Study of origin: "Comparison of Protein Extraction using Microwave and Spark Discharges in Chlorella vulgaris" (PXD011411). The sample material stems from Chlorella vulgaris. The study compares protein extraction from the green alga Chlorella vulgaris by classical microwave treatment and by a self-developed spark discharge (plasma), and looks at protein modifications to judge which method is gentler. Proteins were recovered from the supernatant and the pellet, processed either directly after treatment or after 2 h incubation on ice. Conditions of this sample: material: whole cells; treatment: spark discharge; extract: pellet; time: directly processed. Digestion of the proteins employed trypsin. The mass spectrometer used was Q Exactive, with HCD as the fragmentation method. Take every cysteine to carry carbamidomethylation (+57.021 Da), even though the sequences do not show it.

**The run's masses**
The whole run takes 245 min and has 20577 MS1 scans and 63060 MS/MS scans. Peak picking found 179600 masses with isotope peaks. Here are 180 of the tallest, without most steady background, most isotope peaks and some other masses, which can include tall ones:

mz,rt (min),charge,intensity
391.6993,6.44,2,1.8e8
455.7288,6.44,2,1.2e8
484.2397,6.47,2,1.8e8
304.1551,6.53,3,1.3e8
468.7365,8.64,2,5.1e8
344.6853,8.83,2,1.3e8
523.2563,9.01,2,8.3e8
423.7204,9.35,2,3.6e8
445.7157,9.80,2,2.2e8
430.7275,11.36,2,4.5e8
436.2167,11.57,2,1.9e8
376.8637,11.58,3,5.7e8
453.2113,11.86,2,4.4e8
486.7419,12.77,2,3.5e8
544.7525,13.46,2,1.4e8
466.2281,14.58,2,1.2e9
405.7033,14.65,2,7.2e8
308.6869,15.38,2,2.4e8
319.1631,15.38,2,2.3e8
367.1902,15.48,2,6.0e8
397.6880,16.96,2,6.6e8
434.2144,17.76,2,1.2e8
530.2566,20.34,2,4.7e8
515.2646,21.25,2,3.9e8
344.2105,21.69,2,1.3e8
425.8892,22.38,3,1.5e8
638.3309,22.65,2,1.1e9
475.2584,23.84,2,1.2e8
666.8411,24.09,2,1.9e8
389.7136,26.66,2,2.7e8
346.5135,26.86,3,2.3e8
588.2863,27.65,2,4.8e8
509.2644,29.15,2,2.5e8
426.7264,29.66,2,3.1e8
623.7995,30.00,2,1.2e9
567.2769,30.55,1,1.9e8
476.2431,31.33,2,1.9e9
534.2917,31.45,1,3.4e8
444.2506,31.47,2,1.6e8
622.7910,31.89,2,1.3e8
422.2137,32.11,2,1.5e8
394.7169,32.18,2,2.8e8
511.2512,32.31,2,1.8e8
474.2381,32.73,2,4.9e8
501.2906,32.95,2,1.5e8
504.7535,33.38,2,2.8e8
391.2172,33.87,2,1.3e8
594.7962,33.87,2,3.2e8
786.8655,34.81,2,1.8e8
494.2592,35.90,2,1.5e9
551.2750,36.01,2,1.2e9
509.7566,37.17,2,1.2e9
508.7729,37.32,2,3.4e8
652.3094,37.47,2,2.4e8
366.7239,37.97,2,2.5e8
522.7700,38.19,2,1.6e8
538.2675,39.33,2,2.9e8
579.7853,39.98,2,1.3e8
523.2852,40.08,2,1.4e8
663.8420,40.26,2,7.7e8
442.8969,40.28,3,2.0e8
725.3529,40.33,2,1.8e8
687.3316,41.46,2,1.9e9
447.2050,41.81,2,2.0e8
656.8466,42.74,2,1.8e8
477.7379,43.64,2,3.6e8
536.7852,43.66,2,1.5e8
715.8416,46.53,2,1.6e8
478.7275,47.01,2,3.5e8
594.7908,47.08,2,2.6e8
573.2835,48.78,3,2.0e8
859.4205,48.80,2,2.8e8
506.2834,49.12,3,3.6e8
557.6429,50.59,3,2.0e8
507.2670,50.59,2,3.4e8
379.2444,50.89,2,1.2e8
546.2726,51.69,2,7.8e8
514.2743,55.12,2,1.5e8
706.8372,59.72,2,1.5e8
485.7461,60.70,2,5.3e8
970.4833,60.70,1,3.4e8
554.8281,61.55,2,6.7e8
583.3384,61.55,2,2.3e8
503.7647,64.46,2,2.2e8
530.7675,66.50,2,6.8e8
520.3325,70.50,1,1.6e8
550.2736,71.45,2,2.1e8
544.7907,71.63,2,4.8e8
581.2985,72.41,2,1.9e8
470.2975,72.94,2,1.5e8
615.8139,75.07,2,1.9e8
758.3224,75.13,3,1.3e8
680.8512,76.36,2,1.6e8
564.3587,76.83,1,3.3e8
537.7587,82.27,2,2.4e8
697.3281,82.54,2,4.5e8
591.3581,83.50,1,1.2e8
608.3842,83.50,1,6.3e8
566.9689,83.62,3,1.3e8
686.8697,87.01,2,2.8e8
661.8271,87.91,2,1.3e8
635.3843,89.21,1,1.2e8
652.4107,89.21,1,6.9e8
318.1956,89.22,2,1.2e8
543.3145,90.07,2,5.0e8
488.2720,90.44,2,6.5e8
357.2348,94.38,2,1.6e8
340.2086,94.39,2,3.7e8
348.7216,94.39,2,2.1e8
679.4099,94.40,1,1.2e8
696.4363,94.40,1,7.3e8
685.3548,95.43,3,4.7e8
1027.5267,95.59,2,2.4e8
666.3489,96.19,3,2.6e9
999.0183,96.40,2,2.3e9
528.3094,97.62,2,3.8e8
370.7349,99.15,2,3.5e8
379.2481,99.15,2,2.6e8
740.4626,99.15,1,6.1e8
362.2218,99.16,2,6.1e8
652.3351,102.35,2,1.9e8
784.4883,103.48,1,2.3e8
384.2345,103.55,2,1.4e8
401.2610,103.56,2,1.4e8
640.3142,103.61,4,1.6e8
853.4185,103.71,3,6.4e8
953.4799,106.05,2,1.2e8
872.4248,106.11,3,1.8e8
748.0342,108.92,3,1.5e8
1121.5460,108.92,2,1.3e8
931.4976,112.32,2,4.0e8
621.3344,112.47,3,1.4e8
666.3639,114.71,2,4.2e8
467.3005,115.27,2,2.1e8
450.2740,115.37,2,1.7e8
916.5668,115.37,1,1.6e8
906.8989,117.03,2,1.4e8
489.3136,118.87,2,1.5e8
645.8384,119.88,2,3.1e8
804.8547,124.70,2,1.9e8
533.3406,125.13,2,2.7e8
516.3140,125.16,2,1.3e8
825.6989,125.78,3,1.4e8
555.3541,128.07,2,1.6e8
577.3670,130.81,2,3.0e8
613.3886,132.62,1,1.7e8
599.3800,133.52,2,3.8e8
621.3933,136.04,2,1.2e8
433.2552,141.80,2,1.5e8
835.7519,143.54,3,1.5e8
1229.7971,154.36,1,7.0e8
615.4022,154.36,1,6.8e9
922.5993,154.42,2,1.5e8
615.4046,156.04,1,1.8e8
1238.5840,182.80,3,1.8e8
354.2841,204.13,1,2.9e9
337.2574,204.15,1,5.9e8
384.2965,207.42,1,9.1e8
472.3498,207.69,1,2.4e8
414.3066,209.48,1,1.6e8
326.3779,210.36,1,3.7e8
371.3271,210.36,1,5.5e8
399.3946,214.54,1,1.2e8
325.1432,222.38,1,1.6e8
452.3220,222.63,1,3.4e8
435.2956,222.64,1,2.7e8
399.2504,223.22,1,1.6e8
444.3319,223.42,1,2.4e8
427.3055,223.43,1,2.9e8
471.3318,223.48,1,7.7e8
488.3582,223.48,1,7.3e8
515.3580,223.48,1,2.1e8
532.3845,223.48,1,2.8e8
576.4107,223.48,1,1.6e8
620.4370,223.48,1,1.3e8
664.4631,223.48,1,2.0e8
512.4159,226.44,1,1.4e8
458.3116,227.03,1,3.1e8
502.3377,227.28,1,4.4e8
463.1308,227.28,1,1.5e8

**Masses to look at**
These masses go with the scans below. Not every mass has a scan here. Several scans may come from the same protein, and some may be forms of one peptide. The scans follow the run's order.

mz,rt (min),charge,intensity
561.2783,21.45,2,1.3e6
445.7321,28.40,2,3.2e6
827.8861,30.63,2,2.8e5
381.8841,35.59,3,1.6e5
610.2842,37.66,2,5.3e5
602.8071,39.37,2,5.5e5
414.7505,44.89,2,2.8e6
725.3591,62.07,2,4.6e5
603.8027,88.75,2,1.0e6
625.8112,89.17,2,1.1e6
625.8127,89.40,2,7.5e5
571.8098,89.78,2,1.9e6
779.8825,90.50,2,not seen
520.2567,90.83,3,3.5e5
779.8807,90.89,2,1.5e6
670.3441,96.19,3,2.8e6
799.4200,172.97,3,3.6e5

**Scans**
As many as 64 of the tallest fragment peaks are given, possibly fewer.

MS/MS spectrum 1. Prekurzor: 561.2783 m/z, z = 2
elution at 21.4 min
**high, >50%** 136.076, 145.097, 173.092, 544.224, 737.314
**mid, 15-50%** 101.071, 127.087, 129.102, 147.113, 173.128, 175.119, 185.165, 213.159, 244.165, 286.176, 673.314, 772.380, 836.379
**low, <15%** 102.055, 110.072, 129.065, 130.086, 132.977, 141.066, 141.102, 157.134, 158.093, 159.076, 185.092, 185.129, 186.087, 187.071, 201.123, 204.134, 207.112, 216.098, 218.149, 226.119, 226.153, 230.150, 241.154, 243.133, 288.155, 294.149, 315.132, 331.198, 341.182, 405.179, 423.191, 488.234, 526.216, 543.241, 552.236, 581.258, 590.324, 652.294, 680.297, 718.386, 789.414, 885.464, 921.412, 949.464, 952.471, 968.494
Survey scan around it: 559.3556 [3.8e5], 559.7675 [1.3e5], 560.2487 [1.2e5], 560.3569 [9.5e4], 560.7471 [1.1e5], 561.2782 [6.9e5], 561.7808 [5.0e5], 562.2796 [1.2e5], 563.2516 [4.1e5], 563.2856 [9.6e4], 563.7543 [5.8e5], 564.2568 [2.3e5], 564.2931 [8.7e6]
Marked peaks:
147.113  y1
294.149  y2
423.191  y3
552.236  y4
680.297  y5
737.314  y6
836.379  y7
949.464  y8
173.092  b2
286.176  b3
129.102  y1-H2O
130.086  y1-NH3
230.150  y2-CH4SO
405.179  y3-H2O
488.234  y4-CH4SO
673.314  y6-CH4SO
772.380  y7-CH4SO
885.464  y8-CH4SO
145.097  a2
315.132  GQE internal
101.071  imm(Q)
102.055  imm(E)
Plausible peptides:
1. TAIVGQEEM(+15.99)K 0.99

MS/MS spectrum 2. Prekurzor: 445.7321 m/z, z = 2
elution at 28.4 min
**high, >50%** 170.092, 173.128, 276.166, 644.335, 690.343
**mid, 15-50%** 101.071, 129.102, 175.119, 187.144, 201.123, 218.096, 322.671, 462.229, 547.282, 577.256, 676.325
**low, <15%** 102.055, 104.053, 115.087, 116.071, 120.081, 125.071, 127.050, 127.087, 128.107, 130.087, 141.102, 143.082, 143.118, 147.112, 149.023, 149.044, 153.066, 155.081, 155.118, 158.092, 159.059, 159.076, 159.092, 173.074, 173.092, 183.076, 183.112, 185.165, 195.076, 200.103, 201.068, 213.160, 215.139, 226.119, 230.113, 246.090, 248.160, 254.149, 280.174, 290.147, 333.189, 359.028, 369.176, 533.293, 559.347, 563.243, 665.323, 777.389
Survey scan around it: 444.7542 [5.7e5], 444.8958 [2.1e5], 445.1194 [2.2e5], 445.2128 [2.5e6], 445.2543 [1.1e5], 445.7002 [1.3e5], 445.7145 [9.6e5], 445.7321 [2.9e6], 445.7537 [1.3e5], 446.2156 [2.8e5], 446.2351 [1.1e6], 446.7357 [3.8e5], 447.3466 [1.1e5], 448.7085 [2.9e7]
Marked peaks:
175.119  y1
333.189  y3
462.229  y4
577.256  y5
690.343  y6
201.123  b2
158.092  y1-NH3
183.112  b2-H2O
173.128  a2
102.055  imm(E)
Plausible peptides:
1. TVLDESAR 0.99

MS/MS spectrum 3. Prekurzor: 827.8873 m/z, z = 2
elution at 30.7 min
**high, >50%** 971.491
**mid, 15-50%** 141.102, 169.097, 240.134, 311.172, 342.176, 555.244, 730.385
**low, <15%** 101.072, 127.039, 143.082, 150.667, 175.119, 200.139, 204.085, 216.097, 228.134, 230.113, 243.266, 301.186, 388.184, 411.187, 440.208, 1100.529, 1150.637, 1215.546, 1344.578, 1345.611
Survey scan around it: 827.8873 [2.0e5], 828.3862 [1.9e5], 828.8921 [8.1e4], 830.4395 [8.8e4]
Marked peaks:
175.119  y1
730.385  y8
971.491  y11
1100.529  y12
169.097  b2
240.134  b3
311.172  b4
555.244  b6
141.102  a2
143.082  AA internal
216.097  SAG internal
Plausible peptides:
1. PAAAEDEPGSPSAGGSVR 0.90

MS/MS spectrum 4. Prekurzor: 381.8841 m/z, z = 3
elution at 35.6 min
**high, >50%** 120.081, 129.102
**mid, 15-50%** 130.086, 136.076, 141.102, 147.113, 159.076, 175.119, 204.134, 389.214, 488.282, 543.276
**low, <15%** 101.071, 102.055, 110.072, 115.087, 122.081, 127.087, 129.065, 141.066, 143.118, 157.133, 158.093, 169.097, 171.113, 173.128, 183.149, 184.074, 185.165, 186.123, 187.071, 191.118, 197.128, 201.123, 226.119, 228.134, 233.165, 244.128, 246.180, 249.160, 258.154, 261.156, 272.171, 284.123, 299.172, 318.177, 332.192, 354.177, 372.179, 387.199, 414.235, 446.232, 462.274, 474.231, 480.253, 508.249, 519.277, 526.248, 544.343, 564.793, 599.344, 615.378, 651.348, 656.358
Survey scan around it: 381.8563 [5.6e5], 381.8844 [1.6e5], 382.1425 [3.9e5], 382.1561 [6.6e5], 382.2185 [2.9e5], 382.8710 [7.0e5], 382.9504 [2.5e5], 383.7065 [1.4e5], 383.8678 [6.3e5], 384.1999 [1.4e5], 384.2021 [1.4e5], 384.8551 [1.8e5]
Marked peaks:
147.113  y1
204.134  y2
261.156  y3
332.192  y4
129.102  y1-H2O
130.086  y1-NH3
186.123  y2-H2O
244.128  y3-NH3
Plausible peptides:
1. TSALPSLAAAGGK 0.75

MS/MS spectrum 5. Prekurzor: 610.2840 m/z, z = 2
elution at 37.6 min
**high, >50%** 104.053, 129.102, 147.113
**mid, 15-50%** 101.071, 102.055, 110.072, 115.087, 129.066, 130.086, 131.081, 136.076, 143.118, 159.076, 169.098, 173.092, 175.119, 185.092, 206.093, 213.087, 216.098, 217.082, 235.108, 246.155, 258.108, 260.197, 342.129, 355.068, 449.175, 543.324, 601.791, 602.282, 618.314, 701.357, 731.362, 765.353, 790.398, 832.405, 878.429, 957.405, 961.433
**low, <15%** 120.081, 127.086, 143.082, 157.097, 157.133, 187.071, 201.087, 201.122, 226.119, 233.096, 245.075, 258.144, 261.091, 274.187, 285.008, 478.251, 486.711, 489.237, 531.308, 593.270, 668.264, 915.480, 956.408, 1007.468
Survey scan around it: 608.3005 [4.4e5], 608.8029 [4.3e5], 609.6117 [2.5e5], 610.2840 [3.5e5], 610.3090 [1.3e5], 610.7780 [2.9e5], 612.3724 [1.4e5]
Marked peaks:
175.119  y1
274.187  y2
618.314  y5
765.353  y6
878.429  y7
1007.468  y8
213.087  b2
342.129  b3
701.357  y6-CH4SO
185.092  a2
101.071  imm(Q)
102.055  imm(E)
104.053  imm(M)
Plausible peptides:
1. DPELM(+15.99)SQEVR 0.85

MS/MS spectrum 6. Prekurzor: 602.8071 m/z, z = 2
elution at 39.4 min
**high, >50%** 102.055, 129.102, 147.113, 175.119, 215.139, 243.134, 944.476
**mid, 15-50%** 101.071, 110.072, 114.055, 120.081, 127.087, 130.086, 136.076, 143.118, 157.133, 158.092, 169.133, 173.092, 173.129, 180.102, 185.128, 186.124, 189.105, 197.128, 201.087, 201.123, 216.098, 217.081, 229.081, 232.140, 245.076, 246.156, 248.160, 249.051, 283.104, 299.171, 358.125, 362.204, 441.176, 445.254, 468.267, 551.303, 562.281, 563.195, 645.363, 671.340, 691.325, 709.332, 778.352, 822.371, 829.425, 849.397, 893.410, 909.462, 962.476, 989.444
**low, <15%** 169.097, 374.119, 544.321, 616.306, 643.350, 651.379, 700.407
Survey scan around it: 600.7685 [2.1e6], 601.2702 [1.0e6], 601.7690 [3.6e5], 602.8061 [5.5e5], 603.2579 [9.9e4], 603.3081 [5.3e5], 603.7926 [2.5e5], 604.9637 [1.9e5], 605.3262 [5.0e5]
Marked peaks:
147.113  y1
248.160  y2
362.204  y3
562.281  y5
691.325  y6
778.352  y7
849.397  y8
962.476  y9
243.134  b2
129.102  y1-H2O
130.086  y1-NH3
944.476  y9-H2O
215.139  a2
102.055  imm(E)
Plausible peptides:
1. LELASEEANTK 0.99

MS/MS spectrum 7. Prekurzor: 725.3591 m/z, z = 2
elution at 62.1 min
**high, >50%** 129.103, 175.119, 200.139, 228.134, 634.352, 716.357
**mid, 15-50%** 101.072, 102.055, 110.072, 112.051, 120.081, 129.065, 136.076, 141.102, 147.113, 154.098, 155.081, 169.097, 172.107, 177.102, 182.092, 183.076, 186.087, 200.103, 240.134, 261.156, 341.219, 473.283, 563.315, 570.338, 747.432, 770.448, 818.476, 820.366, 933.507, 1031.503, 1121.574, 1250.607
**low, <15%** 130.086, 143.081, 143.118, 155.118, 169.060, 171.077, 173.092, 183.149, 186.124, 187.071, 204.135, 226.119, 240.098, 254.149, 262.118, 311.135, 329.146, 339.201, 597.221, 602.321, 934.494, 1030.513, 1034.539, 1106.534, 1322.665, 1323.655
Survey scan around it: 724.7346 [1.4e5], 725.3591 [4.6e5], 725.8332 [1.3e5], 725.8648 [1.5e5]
Marked peaks:
175.119  y1
563.315  y5
634.352  y6
747.432  y7
818.476  y8
933.507  y9
1034.539  y10
1121.574  y11
1250.607  y12
200.103  b2
329.146  b3
182.092  b2-H2O
183.076  b2-NH3
311.135  b3-H2O
101.072  a1
172.107  a2
716.357  p-H2O^2
102.055  imm(E)
Plausible peptides:
1. QAESTDAIASSLTR 0.99

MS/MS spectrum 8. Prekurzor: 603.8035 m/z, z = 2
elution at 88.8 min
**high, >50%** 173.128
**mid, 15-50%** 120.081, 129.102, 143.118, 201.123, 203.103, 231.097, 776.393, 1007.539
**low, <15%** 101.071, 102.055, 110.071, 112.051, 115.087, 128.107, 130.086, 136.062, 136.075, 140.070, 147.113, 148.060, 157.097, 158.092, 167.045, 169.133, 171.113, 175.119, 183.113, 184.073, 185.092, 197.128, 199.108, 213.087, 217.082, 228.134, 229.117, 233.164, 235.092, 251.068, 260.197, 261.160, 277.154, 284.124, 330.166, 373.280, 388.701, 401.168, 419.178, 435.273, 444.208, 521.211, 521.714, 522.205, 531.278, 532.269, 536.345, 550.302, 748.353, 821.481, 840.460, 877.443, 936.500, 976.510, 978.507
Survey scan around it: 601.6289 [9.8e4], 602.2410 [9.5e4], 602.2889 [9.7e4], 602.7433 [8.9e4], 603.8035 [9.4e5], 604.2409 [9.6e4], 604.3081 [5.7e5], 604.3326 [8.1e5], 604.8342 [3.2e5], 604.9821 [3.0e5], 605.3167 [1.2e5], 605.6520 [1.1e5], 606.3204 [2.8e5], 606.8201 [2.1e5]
Marked peaks:
175.119  y1
435.273  y3
550.302  y4
776.393  y6
388.701  y6^2
877.443  y7
976.510  y8
231.097  b2
330.166  b3
158.092  y1-NH3
213.087  b2-H2O
203.103  a2
102.055  imm(E)
120.081  imm(F)
Plausible peptides:
1. TEVTPEDIFR 0.99

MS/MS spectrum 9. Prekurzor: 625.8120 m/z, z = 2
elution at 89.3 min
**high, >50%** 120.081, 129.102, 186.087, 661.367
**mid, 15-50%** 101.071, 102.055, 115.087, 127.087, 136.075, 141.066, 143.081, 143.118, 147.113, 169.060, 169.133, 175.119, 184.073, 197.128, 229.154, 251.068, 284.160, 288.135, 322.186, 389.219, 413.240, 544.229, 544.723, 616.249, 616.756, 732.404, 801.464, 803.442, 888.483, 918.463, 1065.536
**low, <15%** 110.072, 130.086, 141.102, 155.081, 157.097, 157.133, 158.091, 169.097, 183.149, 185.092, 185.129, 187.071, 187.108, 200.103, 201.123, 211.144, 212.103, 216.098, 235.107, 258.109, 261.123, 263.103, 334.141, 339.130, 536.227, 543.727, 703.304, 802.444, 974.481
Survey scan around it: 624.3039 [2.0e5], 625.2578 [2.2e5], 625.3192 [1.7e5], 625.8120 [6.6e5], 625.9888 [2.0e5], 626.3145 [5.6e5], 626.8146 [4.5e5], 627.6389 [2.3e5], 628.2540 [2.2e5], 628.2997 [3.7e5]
Marked peaks:
175.119  y1
322.186  y2
661.367  y5
732.404  y6
803.442  y7
918.463  y8
1065.536  y9
186.087  b2
169.060  b2-NH3
158.091  a2
258.109  DAA internal
334.141  FDA internal
102.055  imm(E)
120.081  imm(F)
Plausible peptides:
1. ANFDAAPLEFR 0.99

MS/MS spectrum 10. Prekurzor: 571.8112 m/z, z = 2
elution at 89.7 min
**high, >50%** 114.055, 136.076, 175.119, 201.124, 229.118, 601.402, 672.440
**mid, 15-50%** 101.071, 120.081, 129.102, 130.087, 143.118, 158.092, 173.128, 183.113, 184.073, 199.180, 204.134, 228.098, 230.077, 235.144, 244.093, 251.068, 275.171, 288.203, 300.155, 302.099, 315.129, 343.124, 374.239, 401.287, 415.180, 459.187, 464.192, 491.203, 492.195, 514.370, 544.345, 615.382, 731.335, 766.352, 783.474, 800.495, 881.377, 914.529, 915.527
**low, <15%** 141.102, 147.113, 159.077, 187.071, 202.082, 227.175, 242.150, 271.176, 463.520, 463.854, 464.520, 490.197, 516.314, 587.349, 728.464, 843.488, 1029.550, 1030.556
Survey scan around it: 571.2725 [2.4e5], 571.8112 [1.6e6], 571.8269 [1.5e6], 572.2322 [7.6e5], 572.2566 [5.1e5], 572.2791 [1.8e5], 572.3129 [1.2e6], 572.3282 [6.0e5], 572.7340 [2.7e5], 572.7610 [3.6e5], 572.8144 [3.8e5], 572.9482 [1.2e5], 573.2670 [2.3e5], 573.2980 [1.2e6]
Marked peaks:
175.119  y1
288.203  y2
401.287  y3
514.370  y4
601.402  y5
672.440  y6
800.495  y7
915.527  y8
114.055  b1
228.098  b2
343.124  b3
158.092  y1-NH3
271.176  y2-NH3
783.474  y7-NH3
315.129  a3
101.071  imm(Q)
Plausible peptides:
1. (+42.01)-ANDQASLLLR 0.99

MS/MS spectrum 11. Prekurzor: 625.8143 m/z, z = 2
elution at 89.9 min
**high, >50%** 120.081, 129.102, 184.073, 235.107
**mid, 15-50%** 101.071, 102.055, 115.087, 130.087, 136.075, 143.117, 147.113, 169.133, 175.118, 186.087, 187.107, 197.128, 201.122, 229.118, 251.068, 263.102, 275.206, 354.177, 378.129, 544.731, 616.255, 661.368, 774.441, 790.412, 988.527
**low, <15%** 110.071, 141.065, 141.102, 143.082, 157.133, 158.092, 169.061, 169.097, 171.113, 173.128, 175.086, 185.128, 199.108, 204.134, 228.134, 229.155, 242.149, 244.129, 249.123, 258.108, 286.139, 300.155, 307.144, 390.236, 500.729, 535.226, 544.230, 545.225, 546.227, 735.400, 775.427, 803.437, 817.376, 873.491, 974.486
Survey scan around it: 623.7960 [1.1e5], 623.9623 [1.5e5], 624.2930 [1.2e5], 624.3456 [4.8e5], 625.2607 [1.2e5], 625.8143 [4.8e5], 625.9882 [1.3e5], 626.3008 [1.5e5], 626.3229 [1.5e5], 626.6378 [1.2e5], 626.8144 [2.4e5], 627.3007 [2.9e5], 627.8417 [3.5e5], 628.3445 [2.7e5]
Marked peaks:
147.113  y1
275.206  y2
390.236  y3
774.441  y7
873.491  y8
988.527  y9
263.102  b2
378.129  b3
129.102  y1-H2O
130.087  y1-NH3
235.107  a2
286.139  GDL internal
120.081  imm(F)
Plausible peptides:
1. DFDVGDLVDKK 0.75

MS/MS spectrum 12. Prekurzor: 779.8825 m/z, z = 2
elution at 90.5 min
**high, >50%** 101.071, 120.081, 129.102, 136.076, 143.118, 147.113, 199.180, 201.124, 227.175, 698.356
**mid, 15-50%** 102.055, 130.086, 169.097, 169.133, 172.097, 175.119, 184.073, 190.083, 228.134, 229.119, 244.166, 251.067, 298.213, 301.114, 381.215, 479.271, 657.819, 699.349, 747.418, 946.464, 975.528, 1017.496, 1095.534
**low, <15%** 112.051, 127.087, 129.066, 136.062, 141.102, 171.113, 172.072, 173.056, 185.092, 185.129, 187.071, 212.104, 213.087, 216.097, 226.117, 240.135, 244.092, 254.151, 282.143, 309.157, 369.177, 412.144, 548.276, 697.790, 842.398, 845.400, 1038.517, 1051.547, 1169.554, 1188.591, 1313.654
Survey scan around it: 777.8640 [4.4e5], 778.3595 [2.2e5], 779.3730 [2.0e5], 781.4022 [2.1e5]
Marked peaks:
147.113  y1
381.215  y3
698.356  y6
946.464  y8
1017.496  y9
173.056  b2
301.114  b3
129.102  y1-H2O
130.086  y1-NH3
412.144  b5-NH3
101.071  imm(Q)
120.081  imm(F)
136.076  imm(Y)
Plausible peptides:
1. DGQAGLATFPGYAYK 0.99

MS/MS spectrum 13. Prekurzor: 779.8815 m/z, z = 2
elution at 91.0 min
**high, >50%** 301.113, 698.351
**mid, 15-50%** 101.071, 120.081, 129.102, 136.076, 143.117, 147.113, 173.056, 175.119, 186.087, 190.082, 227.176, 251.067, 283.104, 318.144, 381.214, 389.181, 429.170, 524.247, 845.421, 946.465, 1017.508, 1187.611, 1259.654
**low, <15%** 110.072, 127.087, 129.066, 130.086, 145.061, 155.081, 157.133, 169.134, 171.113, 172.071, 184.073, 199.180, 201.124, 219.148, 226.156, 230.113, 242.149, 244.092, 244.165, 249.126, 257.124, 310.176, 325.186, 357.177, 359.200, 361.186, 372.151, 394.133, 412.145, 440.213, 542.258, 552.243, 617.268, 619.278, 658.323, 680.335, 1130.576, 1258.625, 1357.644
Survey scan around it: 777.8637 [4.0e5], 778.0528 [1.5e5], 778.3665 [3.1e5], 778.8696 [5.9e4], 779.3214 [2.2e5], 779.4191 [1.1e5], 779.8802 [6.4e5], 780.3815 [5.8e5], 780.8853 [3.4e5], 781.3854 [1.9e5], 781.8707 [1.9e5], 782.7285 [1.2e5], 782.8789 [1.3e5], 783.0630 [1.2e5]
The same precursor as scan 12. The peaks in common include that scan's b2, b3, y1, y3, y6, y8 and y9.
Marked peaks:
147.113  y1
310.176  y2
381.214  y3
698.351  y6
845.421  y7
946.465  y8
1017.508  y9
1130.576  y10
1187.611  y11
173.056  b2
301.113  b3
372.151  b4
429.170  b5
542.258  b6
129.102  y1-H2O
130.086  y1-NH3
283.104  b3-H2O
412.145  b5-NH3
524.247  b6-H2O
145.061  a2
127.087  PG-CO internal
129.066  AG internal
143.117  GL-CO internal
155.081  PG internal
171.113  GL internal
186.087  GQ internal
242.149  AGL internal
257.124  GQA internal
318.144  PGY internal
389.181  PGYA internal
552.243  PGYAY internal
101.071  imm(Q)
120.081  imm(F)
136.076  imm(Y)
Plausible peptides:
1. DGQAGLATFPGYAYK 0.99

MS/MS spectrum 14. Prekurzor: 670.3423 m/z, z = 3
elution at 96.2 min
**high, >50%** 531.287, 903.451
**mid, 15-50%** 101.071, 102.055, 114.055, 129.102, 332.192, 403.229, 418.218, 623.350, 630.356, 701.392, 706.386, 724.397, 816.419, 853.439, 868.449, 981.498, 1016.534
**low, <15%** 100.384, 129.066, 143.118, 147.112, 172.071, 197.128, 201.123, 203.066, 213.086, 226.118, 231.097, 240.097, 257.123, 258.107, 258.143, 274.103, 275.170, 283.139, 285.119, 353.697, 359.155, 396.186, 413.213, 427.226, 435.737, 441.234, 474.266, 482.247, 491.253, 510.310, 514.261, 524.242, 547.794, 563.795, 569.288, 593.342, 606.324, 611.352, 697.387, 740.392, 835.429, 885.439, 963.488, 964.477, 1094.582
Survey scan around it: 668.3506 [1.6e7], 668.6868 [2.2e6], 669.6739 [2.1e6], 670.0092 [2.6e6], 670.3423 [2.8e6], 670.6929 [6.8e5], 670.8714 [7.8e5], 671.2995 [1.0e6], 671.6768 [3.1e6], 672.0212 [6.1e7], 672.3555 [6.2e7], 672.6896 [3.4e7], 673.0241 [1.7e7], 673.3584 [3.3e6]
Marked peaks: -
Plausible peptides: unidentified

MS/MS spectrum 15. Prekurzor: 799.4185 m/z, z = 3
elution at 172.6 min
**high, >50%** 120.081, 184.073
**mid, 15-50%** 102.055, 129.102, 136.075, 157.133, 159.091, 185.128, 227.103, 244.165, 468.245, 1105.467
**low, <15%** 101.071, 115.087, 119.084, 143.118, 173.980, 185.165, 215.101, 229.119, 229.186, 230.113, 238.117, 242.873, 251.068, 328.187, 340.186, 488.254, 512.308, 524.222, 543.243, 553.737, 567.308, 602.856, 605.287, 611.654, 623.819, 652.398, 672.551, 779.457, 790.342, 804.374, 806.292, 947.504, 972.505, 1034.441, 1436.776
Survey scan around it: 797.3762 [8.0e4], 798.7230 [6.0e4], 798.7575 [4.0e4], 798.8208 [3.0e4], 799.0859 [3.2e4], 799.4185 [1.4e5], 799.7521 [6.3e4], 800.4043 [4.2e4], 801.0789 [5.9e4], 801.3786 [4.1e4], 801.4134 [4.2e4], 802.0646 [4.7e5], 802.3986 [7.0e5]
Marked peaks:
244.165  y2
1034.441  y9
185.128  b2
512.308  b5
129.102  y1-H2O
215.101  y4-NH3^2
543.243  y5-NH3
157.133  a2
328.187  LVD internal
340.186  LPE internal
468.245  PEIQ internal
101.071  imm(Q)
102.055  imm(E)
120.081  imm(F)
Plausible peptides:
1. ALVDLLPEIQVVADDPFNSDPK as its M+1 isotope 0.90

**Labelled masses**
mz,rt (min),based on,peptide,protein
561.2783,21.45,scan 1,TAIVGQEEM(+15.99)K,chlI
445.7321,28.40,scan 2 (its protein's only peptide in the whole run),TVLDESAR,EGF-like domain-containing protein (A0A9D4Z1M1) (rests on one peptide)
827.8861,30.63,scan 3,PAAAEDEPGSPSAGGSVR,peptidylprolyl isomerase (A0A9D4TQE9)
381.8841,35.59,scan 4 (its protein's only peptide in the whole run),TSALPSLAAAGGK (uncertain),"Ubiquitin-like domain-containing protein (A0A9D4TGL3), if the peptide is right (rests on one peptide)"
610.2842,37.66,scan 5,DPELM(+15.99)SQEVR,chlI
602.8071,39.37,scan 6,LELASEEANTK,peptidylprolyl isomerase (A0A9D4TQE9)
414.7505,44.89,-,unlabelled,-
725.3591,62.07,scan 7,QAESTDAIASSLTR,peptidylprolyl isomerase (A0A9D4TQE9)
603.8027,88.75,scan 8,TEVTPEDIFR,chlI
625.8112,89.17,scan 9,ANFDAAPLEFR,chlI
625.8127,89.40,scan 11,DFDVGDLVDKK (uncertain),"3-oxoacyl-[acyl-carrier-protein] synthase (A0A9D4TTG6), if the peptide is right"
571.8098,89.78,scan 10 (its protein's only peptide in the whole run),(+42.01)-ANDQASLLLR,E2 ubiquitin-conjugating enzyme (A0A9D4TRN3) (rests on one peptide)
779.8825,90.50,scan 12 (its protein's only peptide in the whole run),DGQAGLATFPGYAYK,Uncharacterized protein (A0A9D4TMW2) (rests on one peptide)
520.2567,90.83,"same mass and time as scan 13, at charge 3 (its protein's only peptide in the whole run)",DGQAGLATFPGYAYK,Uncharacterized protein (A0A9D4TMW2) (rests on one peptide)
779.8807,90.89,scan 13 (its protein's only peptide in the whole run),DGQAGLATFPGYAYK,Uncharacterized protein (A0A9D4TMW2) (rests on one peptide)
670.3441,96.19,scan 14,unlabelled,-
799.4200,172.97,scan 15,ALVDLLPEIQVVADDPFNSDPK as its M+1 isotope,chlI

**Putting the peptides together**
- Scans 1, 5, 8, 9 and 15: 5 peptides of Magnesium-chelatase subunit ChlI (chlI, P56304). These scans cover residues 19-28, 59-90, 234-244 and 310-319 of its 354 residues.
- Scans 3, 6 and 7: 3 peptides of peptidylprolyl isomerase (D9Q98_009230, A0A9D4TQE9). These scans cover residues 54-71, 90-103 and 130-140 of its 276 residues.